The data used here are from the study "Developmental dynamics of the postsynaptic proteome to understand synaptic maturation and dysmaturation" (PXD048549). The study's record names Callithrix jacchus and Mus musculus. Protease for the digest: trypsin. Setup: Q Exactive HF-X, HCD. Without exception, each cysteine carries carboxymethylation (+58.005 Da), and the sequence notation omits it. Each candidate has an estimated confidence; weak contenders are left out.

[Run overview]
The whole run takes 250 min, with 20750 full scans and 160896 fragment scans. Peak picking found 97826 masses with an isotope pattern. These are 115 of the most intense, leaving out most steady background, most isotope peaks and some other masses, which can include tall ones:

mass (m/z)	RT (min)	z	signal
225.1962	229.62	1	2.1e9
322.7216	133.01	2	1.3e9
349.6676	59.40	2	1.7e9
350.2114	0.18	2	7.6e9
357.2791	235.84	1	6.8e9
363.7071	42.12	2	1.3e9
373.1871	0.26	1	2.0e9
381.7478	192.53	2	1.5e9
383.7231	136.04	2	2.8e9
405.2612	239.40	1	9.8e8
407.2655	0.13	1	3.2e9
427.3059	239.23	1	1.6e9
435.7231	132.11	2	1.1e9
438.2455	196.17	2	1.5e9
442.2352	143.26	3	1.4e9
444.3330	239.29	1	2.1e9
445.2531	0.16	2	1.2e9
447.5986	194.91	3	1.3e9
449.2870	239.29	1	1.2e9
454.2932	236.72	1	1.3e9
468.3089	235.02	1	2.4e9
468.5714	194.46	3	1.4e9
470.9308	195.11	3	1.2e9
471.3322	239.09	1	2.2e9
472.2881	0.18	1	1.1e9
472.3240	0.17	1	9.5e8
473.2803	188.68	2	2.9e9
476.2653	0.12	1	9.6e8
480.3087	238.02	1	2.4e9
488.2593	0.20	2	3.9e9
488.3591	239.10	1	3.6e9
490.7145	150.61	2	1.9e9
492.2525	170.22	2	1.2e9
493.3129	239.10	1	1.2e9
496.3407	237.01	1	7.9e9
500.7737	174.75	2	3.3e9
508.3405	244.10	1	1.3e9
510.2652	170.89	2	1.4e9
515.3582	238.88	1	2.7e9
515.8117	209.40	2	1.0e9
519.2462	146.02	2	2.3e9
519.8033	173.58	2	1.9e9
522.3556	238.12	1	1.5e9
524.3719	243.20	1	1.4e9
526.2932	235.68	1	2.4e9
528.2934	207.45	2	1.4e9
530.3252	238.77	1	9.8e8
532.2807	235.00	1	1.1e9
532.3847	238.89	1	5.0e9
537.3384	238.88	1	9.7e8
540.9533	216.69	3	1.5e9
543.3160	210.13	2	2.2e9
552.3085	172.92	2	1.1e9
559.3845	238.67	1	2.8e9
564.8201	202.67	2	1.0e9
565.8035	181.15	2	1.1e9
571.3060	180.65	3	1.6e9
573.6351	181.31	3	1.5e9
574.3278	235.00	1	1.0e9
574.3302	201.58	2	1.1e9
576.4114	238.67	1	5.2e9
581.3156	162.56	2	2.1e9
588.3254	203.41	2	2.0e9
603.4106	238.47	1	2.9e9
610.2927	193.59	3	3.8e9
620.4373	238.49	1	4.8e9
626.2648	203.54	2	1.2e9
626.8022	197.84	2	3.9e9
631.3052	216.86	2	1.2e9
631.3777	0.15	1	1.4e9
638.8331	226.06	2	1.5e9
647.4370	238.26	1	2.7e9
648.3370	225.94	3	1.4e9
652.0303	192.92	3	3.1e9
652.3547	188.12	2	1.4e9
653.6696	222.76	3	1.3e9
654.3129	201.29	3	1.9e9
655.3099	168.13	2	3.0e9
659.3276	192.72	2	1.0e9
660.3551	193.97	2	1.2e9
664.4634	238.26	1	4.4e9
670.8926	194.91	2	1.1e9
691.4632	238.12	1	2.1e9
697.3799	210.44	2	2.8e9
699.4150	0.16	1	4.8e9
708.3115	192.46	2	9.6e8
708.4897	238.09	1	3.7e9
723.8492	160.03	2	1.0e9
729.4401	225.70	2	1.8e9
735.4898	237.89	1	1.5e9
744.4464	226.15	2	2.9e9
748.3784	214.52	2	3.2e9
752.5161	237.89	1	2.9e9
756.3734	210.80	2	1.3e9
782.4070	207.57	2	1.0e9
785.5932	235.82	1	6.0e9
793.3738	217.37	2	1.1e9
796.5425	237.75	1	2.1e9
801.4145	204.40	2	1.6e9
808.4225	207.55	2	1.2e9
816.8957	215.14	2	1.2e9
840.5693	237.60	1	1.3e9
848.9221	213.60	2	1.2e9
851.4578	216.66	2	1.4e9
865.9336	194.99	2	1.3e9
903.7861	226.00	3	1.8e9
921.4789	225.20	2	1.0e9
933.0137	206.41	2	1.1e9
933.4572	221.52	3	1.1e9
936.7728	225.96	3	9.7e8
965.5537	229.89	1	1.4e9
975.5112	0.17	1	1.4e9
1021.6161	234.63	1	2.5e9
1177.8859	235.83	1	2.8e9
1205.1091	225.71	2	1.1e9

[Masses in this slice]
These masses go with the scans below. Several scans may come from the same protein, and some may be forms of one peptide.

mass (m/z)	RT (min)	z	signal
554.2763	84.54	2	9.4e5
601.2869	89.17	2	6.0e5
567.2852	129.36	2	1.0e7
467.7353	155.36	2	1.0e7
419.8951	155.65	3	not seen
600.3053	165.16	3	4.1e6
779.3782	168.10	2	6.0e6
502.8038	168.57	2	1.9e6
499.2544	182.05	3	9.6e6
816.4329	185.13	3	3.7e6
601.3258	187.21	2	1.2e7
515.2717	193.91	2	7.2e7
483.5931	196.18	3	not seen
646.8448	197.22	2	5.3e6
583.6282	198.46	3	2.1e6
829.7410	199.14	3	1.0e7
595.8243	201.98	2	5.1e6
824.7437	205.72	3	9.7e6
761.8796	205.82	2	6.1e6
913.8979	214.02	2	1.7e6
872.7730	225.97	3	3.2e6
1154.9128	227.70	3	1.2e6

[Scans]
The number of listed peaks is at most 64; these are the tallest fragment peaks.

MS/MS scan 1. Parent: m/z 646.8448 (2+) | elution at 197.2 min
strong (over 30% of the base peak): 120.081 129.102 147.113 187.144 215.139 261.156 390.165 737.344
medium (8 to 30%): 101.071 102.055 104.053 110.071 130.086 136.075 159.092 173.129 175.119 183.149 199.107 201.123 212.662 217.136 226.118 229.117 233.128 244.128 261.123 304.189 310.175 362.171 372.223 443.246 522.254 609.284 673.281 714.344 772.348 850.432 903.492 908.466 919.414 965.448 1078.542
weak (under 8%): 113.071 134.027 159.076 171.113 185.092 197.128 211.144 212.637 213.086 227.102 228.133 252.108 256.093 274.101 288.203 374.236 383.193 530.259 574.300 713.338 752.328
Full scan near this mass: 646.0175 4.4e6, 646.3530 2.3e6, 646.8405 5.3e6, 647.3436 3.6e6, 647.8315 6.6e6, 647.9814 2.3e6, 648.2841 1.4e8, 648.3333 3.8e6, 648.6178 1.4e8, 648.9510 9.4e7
Assignment: TLLDLGASPDYK
Conf.: high, 90%
Assigned peaks: y1-H2O at 129.102, y1-NH3 at 130.086, imm(Y) at 136.075, y1 at 147.113, a2 at 187.144, b2-H2O at 197.128, b2 at 215.139, y2 at 310.175, b4 at 443.246, y4 at 522.254, y5 at 609.284, y7 at 737.344, y8 at 850.432, y9 at 965.448, y10 at 1078.542

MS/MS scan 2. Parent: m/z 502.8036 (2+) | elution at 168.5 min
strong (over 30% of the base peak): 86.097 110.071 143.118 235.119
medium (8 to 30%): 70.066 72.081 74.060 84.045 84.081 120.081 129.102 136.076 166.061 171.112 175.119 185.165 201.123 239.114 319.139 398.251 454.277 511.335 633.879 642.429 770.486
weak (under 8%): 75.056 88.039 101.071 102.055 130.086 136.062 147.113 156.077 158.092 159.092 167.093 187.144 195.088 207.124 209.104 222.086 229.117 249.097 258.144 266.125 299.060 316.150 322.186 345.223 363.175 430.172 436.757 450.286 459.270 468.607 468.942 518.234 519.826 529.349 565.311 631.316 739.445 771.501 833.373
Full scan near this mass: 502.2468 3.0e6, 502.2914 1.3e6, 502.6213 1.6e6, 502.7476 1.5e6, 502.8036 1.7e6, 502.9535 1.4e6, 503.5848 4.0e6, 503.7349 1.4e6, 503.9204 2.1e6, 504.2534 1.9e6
Assignment: PHQLLLQR
Conf.: very high, 98%
Assigned peaks: imm(P) at 70.066, imm(Q-NH3) at 84.045, imm(L/I) at 86.097, imm(Q) at 101.071, imm(H) at 110.071, y1-NH3 at 158.092, y1 at 175.119, a2 at 207.124, b2 at 235.119, b3 at 363.175, y3-H2O at 398.251, y7^2 at 454.277, y4-H2O at 511.335, y4 at 529.349, y5 at 642.429, y6 at 770.486

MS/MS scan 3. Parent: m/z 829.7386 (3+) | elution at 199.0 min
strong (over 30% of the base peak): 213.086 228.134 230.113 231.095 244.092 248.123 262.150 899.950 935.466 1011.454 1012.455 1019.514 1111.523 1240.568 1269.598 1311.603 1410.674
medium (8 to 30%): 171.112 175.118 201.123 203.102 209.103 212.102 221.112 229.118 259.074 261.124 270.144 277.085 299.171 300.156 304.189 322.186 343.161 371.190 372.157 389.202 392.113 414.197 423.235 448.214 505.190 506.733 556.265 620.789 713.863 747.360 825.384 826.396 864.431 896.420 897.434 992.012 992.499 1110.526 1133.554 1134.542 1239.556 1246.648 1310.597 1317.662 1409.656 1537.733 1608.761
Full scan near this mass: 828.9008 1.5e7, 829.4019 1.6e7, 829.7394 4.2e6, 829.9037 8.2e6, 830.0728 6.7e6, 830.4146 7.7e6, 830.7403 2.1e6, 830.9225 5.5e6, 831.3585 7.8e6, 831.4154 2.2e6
Assignment: LDEM(ox)LAAATEPTLRPDIADADSR
Conf.: high, 90%
Assigned peaks: y1 at 175.118, a2 at 201.123, b2 at 229.118, y2 at 262.150, int(DIA) at 300.156, int(IADA) at 371.190, int(DEM(ox)) at 392.113, y4 at 448.214, b4 at 505.190, y13^2 at 713.863, y7 at 747.360, y16^2 at 864.431, y17^2 at 899.950, y18^2 at 935.466, y19^2 at 992.012

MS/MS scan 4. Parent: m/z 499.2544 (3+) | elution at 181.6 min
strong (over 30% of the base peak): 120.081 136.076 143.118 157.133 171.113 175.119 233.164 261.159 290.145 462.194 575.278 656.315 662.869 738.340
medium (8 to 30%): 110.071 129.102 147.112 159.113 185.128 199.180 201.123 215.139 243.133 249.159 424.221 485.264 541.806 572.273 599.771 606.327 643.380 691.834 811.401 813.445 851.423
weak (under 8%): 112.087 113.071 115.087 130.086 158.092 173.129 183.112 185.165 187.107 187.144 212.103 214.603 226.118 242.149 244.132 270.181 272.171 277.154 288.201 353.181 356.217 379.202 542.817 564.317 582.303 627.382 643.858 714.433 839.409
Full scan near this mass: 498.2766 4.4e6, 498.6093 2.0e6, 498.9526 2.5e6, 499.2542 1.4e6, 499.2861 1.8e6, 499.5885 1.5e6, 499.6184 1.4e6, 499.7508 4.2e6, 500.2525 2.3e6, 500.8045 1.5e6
Assignment: LALGGCANRPFYR
Conf.: high, 90%
Assigned peaks: imm(R-NH3) at 112.087, imm(F) at 120.081, imm(Y) at 136.076, a2 at 157.133, y1-NH3 at 158.092, y1 at 175.119, b2 at 185.128, int(ALG) at 242.149, y4 at 582.303, y10^2 at 599.771, y11^2 at 656.315, y12^2 at 691.834

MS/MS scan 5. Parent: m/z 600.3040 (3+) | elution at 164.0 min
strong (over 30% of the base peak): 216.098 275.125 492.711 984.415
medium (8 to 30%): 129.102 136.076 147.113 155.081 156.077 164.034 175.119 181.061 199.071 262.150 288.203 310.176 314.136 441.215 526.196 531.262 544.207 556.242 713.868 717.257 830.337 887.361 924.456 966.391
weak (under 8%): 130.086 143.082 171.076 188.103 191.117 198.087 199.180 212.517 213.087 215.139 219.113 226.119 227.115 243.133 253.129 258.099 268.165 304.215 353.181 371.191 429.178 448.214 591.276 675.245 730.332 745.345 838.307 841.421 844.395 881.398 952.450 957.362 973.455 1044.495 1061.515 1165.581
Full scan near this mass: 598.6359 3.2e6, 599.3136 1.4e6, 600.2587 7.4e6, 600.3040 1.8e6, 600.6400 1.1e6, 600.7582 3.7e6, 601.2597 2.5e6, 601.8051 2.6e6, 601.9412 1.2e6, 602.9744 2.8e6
Against scan 3, the neutral mass is about 688.30 Da lighter. Shared peaks include that scan's y1, y2, y4 and y13^2.
Assignment: AATEPTLRPDIADADSR
Conf.: low, 50%
Assigned peaks: b2 at 143.082, y1 at 175.119, y4-NH3^2 at 216.098, b3-H2O at 226.119, y2 at 262.150, y4 at 448.214, y13^2 at 713.868, y7-NH3 at 730.332

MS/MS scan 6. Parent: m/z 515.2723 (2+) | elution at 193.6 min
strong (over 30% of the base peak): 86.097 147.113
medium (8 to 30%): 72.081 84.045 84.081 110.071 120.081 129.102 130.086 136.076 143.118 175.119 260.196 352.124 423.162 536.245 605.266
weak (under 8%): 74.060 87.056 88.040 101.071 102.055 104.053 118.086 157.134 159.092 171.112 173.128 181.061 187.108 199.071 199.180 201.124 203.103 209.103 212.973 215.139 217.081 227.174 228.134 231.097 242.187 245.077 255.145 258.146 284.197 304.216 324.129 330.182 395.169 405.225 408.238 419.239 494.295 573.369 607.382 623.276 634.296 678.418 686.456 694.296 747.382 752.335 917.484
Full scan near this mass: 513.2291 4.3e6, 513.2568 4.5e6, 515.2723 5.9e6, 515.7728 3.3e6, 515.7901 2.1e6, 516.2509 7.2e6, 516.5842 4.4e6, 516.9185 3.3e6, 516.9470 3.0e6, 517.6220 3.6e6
Assignment: (ac)-GDHALSFLK
Conf.: very high, 99%
Assigned peaks: imm(K-NH3) at 84.081, imm(L/I) at 86.097, imm(D) at 88.040, imm(H) at 110.071, imm(F) at 120.081, y1-H2O at 129.102, y1-NH3 at 130.086, y1 at 147.113, int(LS-CO) at 173.128, int(LS) at 201.124, int(HA) at 209.103, y2-H2O at 242.187, y2 at 260.196, a3 at 324.129, b3 at 352.124, a4 at 395.169, y7^2 at 408.238, b4 at 423.162, y4 at 494.295, b5 at 536.245, b6-H2O at 605.266, y5 at 607.382, b6 at 623.276, y6 at 678.418, b7-H2O at 752.335

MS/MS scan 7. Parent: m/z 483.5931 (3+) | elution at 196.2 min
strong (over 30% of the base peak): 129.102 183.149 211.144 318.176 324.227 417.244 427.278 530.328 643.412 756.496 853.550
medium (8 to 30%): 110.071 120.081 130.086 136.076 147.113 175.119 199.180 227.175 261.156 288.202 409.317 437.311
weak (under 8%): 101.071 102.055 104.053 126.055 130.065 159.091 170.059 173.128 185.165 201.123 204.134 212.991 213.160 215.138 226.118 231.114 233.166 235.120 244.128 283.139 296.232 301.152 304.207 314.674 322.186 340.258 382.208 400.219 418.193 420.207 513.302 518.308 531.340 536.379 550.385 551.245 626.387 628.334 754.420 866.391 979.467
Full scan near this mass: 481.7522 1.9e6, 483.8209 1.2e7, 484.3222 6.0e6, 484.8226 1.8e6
Assignment: LIDKLDSLMSEGK
Conf.: high, 90%
Assigned peaks: imm(E) at 102.055, imm(M) at 104.053, y1-H2O at 129.102, y1-NH3 at 130.086, y1 at 147.113, a2 at 199.180, y2 at 204.134, b2 at 227.175, y4 at 420.207, y5 at 551.245, y8 at 866.391, y9 at 979.467

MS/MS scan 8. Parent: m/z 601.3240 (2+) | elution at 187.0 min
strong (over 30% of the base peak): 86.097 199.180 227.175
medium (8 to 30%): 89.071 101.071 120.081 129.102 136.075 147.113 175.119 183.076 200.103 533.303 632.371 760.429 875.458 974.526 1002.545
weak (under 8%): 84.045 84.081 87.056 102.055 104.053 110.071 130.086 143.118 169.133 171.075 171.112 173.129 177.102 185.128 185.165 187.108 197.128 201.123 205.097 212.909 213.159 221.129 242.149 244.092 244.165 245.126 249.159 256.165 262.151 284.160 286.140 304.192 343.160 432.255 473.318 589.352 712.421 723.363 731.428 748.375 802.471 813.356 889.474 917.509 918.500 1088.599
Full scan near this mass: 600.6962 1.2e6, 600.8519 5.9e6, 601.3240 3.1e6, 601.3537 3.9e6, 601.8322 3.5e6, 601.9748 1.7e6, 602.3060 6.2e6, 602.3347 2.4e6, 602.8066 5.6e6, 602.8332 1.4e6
Assignment: AQLDNATDLLK
Conf.: moderate, 65%
Assigned peaks: imm(Q-NH3) at 84.045, imm(K-NH3) at 84.081, imm(L/I) at 86.097, imm(N) at 87.056, imm(Q) at 101.071, y1-H2O at 129.102, y1-NH3 at 130.086, y1 at 147.113, b2-NH3 at 183.076, b2 at 200.103, int(LDN) at 343.160, y5 at 589.352, y9 at 1002.545

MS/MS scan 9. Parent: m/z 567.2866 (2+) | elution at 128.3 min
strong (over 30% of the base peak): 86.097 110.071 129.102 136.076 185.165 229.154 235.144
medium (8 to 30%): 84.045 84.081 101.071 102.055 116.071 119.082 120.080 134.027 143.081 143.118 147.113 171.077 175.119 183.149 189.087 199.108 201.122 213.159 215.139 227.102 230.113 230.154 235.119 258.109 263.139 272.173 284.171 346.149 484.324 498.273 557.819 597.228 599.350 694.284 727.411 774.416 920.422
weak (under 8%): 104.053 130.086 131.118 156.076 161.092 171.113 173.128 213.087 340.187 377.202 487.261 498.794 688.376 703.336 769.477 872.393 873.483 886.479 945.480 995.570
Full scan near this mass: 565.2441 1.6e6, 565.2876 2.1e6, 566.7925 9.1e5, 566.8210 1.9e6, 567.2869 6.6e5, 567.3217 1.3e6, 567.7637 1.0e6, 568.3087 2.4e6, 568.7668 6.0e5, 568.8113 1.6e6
Assignment: STSMQDPVLR
Conf.: very high, 99%
Assigned peaks: imm(Q-NH3) at 84.045, imm(L/I) at 86.097, imm(Q) at 101.071, imm(M) at 104.053, a2 at 161.092, b2-H2O at 171.077, y1 at 175.119, b2 at 189.087, b3-H2O at 258.109, y4 at 484.324, y5 at 599.350, y6 at 727.411, y8 at 945.480

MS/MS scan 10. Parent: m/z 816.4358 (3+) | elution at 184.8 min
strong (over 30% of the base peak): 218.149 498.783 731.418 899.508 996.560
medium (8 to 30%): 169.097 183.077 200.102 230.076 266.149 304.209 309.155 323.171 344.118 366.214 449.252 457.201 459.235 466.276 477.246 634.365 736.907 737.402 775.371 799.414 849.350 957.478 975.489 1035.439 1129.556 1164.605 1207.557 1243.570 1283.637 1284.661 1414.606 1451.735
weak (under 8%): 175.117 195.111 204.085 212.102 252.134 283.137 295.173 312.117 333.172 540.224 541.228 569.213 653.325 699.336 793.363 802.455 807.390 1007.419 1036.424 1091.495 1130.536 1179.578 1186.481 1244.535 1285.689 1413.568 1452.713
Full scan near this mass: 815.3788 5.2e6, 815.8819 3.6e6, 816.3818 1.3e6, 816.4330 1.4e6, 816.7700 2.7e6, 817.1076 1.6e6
Assignment: ISPSGPGGPGPAPGPGPAPPAPPAPPPR
Conf.: high, 90%
Assigned peaks: int(PA) at 169.097, y1 at 175.117, int(PP) at 195.111, int(GPG) at 212.102, int(PGP) at 252.134, int(PAP) at 266.149, int(PGGP) at 309.155, int(PGPA) at 323.171, y7^2 at 366.214, y4-NH3 at 449.252, y4 at 466.276, int(PGPAPG) at 477.246, y10^2 at 498.783, y6 at 634.365, b8 at 653.325, y7 at 731.418, y16^2 at 736.907, y16^2 M+1 at 737.402, y8 at 802.455, b10 at 807.390, y9 at 899.508, b12-H2O at 957.478, b12 at 975.489, y10 at 996.560, b14 at 1129.556, b16 at 1283.637, b18 at 1451.735

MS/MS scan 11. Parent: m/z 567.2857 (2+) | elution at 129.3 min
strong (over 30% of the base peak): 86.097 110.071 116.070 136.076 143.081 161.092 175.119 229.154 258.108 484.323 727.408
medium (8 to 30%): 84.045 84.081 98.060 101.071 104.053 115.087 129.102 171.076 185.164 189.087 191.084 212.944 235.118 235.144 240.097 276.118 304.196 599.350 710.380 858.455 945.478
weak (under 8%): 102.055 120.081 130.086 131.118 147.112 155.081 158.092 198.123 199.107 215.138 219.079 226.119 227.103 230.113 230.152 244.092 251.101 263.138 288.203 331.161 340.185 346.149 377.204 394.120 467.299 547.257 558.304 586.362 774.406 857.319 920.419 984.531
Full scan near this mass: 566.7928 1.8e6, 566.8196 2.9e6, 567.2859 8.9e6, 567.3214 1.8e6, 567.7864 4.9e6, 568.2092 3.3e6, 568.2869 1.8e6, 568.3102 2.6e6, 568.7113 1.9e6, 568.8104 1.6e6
The same precursor as scan 9. Shared peaks include that scan's b2, y1, y4, y5, y6 and y8.
Assignment: STSMQDPVLR
Conf.: very high, 99%
Assigned peaks: imm(Q-NH3) at 84.045, imm(L/I) at 86.097, imm(Q) at 101.071, imm(M) at 104.053, y1-NH3 at 158.092, a2 at 161.092, b2-H2O at 171.076, y1 at 175.119, b2 at 189.087, int(SM-CO) at 191.084, int(SM) at 219.079, int(QD) at 244.092, b3-H2O at 258.108, b3 at 276.118, y2 at 288.203, y4-NH3 at 467.299, y4 at 484.323, y5 at 599.350, y6-NH3 at 710.380, y6 at 727.408, y7 at 858.455, y8 at 945.478

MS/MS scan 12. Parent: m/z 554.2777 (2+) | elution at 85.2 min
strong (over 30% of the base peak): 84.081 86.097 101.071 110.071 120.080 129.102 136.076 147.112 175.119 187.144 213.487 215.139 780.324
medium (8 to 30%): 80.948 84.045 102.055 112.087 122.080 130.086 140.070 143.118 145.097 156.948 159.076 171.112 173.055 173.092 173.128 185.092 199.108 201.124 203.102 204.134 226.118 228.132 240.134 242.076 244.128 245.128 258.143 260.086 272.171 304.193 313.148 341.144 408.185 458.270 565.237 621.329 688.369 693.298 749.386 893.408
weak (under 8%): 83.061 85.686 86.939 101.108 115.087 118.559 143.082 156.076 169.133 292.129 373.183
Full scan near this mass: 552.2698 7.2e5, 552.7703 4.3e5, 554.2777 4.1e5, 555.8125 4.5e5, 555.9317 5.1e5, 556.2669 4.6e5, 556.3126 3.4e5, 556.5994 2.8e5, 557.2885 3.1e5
Assignment: TLISQCQTR
Conf.: very high, 99%
Assigned peaks: imm(Q-NH3) at 84.045, imm(L/I) at 86.097, imm(Q) at 101.071, imm(R-NH3) at 112.087, y1 at 175.119, a2 at 187.144, b2 at 215.139, y4 at 565.237, y5 at 693.298, y6 at 780.324, y7 at 893.408

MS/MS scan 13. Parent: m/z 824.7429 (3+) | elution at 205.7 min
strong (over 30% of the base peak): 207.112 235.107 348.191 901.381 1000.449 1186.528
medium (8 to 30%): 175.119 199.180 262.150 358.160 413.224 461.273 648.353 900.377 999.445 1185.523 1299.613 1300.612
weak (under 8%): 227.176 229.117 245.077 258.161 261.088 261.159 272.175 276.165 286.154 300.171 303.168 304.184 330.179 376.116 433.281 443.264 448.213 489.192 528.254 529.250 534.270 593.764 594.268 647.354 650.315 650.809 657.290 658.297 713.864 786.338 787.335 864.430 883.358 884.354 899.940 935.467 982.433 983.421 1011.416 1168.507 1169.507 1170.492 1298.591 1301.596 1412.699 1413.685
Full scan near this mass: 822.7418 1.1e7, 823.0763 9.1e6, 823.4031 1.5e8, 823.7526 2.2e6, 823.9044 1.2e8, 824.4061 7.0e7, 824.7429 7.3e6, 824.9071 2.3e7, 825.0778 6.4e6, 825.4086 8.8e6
Assignment: LDEMLAAATEPTLRPDIADADSR as its M+1 isotope
Conf.: high, 90%
Assigned peaks: y1 at 175.119, b2 at 229.117, y2 at 262.150, b3 at 358.160, y4 at 448.213, y13^2 at 713.864, y16^2 at 864.430, y17^2 at 899.940, y18^2 at 935.467

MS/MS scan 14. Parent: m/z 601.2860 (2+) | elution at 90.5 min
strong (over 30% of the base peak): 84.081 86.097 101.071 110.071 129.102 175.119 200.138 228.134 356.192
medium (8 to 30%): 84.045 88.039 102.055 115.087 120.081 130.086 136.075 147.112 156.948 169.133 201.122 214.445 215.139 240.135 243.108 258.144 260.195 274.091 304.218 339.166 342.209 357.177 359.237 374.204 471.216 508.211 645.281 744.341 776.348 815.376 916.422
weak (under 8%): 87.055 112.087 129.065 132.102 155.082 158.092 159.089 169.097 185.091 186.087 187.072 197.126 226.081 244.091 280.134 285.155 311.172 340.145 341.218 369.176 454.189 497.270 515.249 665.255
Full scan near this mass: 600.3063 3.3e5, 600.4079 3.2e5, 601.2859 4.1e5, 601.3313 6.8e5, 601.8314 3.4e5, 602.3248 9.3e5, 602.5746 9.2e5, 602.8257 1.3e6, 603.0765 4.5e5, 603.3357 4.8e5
Assignment: DGLTAVHCATR
Conf.: very high, 99%
Assigned peaks: imm(L/I) at 86.097, a1 at 88.039, imm(H) at 110.071, imm(R-NH3) at 112.087, y1-NH3 at 158.092, y1 at 175.119, a3 at 258.144, b4-H2O at 369.176, y4 at 508.211, y9^2 at 515.249, y5 at 645.281, y6 at 744.341, y7 at 815.376, y8 at 916.422

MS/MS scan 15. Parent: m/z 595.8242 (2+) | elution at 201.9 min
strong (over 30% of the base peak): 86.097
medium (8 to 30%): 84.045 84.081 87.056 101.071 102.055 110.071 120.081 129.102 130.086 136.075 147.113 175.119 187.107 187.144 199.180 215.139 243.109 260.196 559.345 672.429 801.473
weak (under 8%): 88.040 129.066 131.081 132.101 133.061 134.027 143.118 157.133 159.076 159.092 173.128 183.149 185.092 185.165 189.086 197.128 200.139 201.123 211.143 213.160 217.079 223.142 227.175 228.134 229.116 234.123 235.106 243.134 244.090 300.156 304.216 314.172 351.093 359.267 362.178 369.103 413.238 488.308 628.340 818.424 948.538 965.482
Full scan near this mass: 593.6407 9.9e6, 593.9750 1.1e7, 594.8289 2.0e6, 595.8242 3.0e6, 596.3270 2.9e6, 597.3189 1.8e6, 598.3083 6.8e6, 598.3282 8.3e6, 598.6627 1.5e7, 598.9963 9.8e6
Assignment: AGNFELAEVIK
Conf.: very high, 99%
Assigned peaks: imm(E-H2O) at 84.045, imm(K-NH3) at 84.081, imm(L/I) at 86.097, imm(N) at 87.056, a2 at 101.071, imm(E) at 102.055, imm(F) at 120.081, b2 at 129.066, y1-H2O at 129.102, y1-NH3 at 130.086, y1 at 147.113, int(VI-CO) at 185.165, int(EV-CO) at 201.123, int(VI) at 213.160, int(EL-CO) at 215.139, int(EV) at 229.116, b3 at 243.109, int(EL) at 243.134, y2 at 260.196, int(AEV) at 300.156, int(ELA) at 314.172, y3 at 359.267, int(LAEV) at 413.238, y4 at 488.308, y5 at 559.345, y6 at 672.429, y7 at 801.473, y8 at 948.538

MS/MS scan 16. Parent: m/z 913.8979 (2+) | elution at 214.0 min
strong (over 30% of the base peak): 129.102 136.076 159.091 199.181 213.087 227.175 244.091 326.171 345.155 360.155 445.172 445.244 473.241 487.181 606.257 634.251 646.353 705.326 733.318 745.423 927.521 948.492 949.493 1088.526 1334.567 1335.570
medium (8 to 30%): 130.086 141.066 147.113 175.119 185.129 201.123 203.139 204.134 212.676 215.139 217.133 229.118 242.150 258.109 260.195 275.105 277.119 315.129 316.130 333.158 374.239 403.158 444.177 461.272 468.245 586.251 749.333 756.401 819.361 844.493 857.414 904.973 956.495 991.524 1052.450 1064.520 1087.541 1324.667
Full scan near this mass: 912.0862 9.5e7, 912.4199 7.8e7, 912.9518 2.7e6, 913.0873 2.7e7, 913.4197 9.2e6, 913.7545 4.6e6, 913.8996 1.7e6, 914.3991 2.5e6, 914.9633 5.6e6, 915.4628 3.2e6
Assignment: TGWFPADCVEEVQMR as its M+1 isotope
Conf.: low, 50%
Assigned peaks: b2-H2O at 141.066, imm(W) at 159.091, y1 at 175.119, b3 at 345.155, y11 at 1334.567, y11 M+1 at 1335.570

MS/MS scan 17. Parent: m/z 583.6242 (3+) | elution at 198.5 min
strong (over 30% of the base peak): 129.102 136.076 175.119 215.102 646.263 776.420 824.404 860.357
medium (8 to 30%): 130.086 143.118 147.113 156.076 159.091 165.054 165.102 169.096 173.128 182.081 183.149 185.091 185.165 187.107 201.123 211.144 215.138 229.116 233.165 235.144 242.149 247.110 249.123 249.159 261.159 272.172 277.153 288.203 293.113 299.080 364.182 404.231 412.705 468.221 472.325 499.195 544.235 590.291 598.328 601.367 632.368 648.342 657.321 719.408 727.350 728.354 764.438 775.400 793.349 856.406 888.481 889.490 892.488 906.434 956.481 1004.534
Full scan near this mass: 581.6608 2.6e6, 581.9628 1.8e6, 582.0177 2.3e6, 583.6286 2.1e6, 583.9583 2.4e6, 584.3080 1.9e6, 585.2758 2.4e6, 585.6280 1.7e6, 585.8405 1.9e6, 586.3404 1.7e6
Assignment: HCSLFVDLGSSELRK
Conf.: very high, 99%
Assigned peaks: y1-H2O at 129.102, y1-NH3 at 130.086, y1 at 147.113, b2 at 299.080, b4 at 499.195, y5 at 632.368, b5 at 646.263, y6 at 719.408, y7 at 776.420, b7 at 860.357, y9 at 1004.534

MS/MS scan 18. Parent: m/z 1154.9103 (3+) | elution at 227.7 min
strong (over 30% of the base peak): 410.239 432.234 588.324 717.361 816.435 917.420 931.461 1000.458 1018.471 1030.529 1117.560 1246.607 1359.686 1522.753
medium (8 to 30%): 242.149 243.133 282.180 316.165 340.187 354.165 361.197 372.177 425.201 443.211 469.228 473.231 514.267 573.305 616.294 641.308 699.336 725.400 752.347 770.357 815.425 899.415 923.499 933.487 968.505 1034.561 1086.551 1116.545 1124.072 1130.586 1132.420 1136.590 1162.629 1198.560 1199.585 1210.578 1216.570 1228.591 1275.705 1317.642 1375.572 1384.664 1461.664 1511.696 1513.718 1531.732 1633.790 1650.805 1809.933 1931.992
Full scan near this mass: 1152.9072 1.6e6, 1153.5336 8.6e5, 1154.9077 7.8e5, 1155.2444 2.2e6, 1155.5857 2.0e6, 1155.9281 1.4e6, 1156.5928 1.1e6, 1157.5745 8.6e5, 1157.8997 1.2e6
Assignment: AETPIEEFTPTPAFPALQYLESVDVEGVAWR
Conf.: very high, 99%
Assigned peaks: int(LQ) at 242.149, int(IE) at 243.133, int(PAL) at 282.180, int(PAF) at 316.165, int(PIE) at 340.187, int(IEE-H2O) at 354.165, y2 at 361.197, int(IEE) at 372.177, int(PALQ) at 410.239, y3 at 432.234, int(VDVE) at 443.211, int(PIEE) at 469.228, int(PTPAF) at 514.267, int(PALQY) at 573.305, y5 at 588.324, int(PIEEF) at 616.294, b6 at 641.308, y6 at 717.361, b7-H2O at 752.347, b7 at 770.357, y7 at 816.435, b8-H2O at 899.415, b8 at 917.420, y8 at 931.461, b9-H2O at 1000.458, b9 at 1018.471, y9 at 1030.529, y10 at 1117.560, y20^2 at 1124.072, b11-H2O at 1198.560, b11 at 1216.570, y11-H2O at 1228.591, y11 at 1246.607, y12 at 1359.686, b13 at 1384.664, b14-H2O at 1513.718, y13 at 1522.753, b14 at 1531.732, y14-NH3 at 1633.790, y14 at 1650.805, y17 at 1931.992

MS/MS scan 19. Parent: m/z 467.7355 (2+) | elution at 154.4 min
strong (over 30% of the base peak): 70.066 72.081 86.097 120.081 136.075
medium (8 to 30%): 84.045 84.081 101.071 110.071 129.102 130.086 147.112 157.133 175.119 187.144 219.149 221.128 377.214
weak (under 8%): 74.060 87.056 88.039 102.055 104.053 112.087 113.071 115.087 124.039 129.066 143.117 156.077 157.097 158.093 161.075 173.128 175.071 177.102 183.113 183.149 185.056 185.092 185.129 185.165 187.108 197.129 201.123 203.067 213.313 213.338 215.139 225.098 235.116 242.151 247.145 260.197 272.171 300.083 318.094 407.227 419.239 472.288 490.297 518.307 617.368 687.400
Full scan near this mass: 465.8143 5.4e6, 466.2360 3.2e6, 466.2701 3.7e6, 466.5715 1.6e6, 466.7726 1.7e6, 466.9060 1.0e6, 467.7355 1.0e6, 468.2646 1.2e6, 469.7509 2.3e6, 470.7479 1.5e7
Assignment: DSDVVPFR
Conf.: very high, 98%
Assigned peaks: imm(P) at 70.066, imm(V) at 72.081, a1 at 88.039, imm(R-NH3) at 112.087, imm(F) at 120.081, y1-NH3 at 158.093, a2 at 175.071, y1 at 175.119, b2-H2O at 185.056, b2 at 203.067, b3-H2O at 300.083, b3 at 318.094, y3 at 419.239, y4 at 518.307, y5 at 617.368

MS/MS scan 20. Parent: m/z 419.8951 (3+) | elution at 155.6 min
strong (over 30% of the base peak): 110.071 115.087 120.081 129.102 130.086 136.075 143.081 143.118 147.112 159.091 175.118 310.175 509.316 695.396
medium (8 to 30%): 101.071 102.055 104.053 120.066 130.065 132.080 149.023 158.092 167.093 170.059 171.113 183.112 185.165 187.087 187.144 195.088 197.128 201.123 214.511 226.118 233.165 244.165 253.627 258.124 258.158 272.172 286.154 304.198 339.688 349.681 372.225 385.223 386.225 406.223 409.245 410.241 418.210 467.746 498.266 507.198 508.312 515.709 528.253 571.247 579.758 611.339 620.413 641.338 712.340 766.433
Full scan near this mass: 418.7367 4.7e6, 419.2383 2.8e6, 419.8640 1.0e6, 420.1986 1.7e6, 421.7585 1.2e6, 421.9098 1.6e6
Assignment: (pyro)-QVLVGHLTHDR
Conf.: high, 90%
Assigned peaks: imm(Q) at 101.071, imm(H) at 110.071, y1-NH3 at 158.092, y1 at 175.118, a2 at 183.112, y7^2 at 418.210, y8^2 at 467.746, y4 at 528.253, y5 at 641.338

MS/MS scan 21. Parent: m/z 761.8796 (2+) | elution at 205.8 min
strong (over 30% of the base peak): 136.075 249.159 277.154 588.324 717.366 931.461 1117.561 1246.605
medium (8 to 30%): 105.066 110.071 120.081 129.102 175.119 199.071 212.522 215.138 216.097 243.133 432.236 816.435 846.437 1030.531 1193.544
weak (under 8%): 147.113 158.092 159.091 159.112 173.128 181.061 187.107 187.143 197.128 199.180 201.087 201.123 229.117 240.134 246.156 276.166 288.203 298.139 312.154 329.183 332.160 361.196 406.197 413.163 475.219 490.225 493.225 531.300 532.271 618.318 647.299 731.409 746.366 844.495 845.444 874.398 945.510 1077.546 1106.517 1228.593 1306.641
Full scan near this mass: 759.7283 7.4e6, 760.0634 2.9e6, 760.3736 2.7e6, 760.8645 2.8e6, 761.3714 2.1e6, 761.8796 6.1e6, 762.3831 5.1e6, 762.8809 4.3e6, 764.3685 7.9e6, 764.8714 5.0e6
Against scan 18, the neutral mass is about 1939.96 Da lighter. The peaks in common include that scan's y3, y5, y6, y7, y8, y9, y10 and y11.
Assignment: YLESVDVEGVAWR
Conf.: very high, 99%
Assigned peaks: imm(Y) at 136.075, y1-NH3 at 158.092, imm(W) at 159.091, int(SV-CO) at 159.112, y1 at 175.119, int(SV) at 187.107, int(VE-CO) at 201.123, int(LE-CO) at 215.138, int(VE) at 229.117, int(LE) at 243.133, a2 at 249.159, b2 at 277.154, y2 at 361.196, b3 at 406.197, y3 at 432.236, b4-H2O at 475.219, b4 at 493.225, y4 at 531.300, y5 at 588.324, y6 at 717.366, y7 at 816.435, y8 at 931.461, y9 at 1030.531, y10 at 1117.561, y11-H2O at 1228.593, y11 at 1246.605

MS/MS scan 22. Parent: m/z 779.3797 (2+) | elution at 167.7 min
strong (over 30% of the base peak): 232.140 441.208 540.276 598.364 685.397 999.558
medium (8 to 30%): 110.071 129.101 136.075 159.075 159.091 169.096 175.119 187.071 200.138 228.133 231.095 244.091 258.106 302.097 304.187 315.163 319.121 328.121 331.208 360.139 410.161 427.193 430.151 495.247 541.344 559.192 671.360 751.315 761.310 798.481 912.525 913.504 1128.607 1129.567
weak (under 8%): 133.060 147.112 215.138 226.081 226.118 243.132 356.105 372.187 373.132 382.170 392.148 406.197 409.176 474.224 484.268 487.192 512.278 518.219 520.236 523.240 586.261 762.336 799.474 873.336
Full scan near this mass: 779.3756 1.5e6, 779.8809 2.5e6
Assignment: DADQESNISGPLVGR
Conf.: very high, 99%
Assigned peaks: a2 at 159.075, y1 at 175.119, b2 at 187.071, int(NI-CO) at 200.138, int(NI) at 228.133, y2 at 232.140, int(DQ) at 244.091, int(QE) at 258.106, b3 at 302.097, int(SNI) at 315.163, y3 at 331.208, int(NISG) at 372.187, int(DQE) at 373.132, b4 at 430.151, y5 at 541.344, y6 at 598.364, y7 at 685.397, y8 at 798.481, y9 at 912.525, y10 at 999.558, y11 at 1128.607

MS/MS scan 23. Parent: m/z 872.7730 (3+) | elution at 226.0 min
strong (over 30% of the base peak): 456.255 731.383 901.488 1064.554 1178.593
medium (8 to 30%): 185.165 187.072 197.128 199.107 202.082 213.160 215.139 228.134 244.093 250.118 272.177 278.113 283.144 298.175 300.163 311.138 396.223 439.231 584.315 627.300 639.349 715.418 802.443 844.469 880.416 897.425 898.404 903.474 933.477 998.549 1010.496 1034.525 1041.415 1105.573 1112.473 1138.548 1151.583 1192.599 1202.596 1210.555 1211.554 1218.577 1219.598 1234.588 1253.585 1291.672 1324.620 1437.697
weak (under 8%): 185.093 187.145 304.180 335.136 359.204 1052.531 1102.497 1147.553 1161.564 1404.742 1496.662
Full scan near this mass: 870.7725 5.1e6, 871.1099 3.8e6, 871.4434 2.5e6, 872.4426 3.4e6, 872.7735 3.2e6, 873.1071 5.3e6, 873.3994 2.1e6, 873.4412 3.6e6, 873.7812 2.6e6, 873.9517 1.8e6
Assignment: VLCALN(deam)HSLQDALNYGLFQPPSR as its M+1 isotope
Conf.: high, 90%
Assigned peaks: int(PS) at 185.093, a2 at 185.165, int(DA) at 187.072, b2 at 213.160, int(LN) at 228.134, int(QD) at 244.093, int(NY-CO) at 250.118, int(NY) at 278.113, int(NYG) at 335.136, y3 at 359.204, y4-NH3 at 439.231, y4 at 456.255, y5 at 584.315, b11^2 at 627.300, y6 at 731.383, y7 at 844.469, y8 at 901.488, b9 at 1010.496, y9 at 1064.554, b10 at 1138.548, y10-NH3 at 1161.564, y10 at 1178.593, b11 at 1253.585, y11 at 1291.672, b12 at 1324.620, b13 at 1437.697

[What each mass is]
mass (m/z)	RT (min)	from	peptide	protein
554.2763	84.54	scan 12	TLISQCQTR	DOCK4
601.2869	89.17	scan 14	DGLTAVHCATR	SHANK3
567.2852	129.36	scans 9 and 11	STSMQDPVLR	SHANK3
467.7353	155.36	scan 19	DSDVVPFR	SHANK3
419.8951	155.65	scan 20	(pyro)-QVLVGHLTHDR	DOCK4
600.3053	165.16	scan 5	AATEPTLRPDIADADSR (uncertain)	SHANK3, if the peptide is right
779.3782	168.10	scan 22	DADQESNISGPLVGR	SHANK3
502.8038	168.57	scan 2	PHQLLLQR	SHANK3
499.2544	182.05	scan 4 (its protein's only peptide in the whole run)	LALGGCANRPFYR	MRPS16 (rests on one peptide)
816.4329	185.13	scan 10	ISPSGPGGPGPAPGPGPAPPAPPAPPPR	SHANK3
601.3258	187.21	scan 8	AQLDNATDLLK (uncertain)	SHANK3, if the peptide is right
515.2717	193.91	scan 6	(ac)-GDHALSFLK	SLC25A6
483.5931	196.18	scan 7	LIDKLDSLMSEGK	DOCK4
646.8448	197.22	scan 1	TLLDLGASPDYK	SHANK3
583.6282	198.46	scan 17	HCSLFVDLGSSELRK	DOCK4
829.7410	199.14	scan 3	LDEM(ox)LAAATEPTLRPDIADADSR	SHANK3
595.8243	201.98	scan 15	AGNFELAEVIK	SHANK3
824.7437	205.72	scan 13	LDEMLAAATEPTLRPDIADADSR as its M+1 isotope	SHANK3
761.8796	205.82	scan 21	YLESVDVEGVAWR	SHANK3
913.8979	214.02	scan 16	TGWFPADCVEEVQMR as its M+1 isotope (only a guess)	SHANK3, if the peptide is right
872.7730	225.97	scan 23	VLCALN(deam)HSLQDALNYGLFQPPSR as its M+1 isotope	SHANK3
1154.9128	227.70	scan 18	AETPIEEFTPTPAFPALQYLESVDVEGVAWR	SHANK3

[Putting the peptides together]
- Scans 1, 2, 3, 9, 10, 11, 13, 14, 15, 18, 19, 21, 22 and 23: 12 peptides of SH3 and multiple ankyrin repeat domains protein 3 (SHANK3, A0A5F4W1V6). These scans cover residues 114-136, 257-267, 276-287, 401-411, 415-422, 472-479, 489-503, 509-536, 666-696, 789-811 and 875-884 of its 1758 residues. Scans 5, 8 and 16 may belong here too.
- Scans 7, 12, 17 and 20: 4 peptides of Dedicator of cytokinesis protein 4 (DOCK4, F7HWF5). These scans cover residues 130-140, 258-272, 1112-1124 and 1496-1504 of its 1983 residues.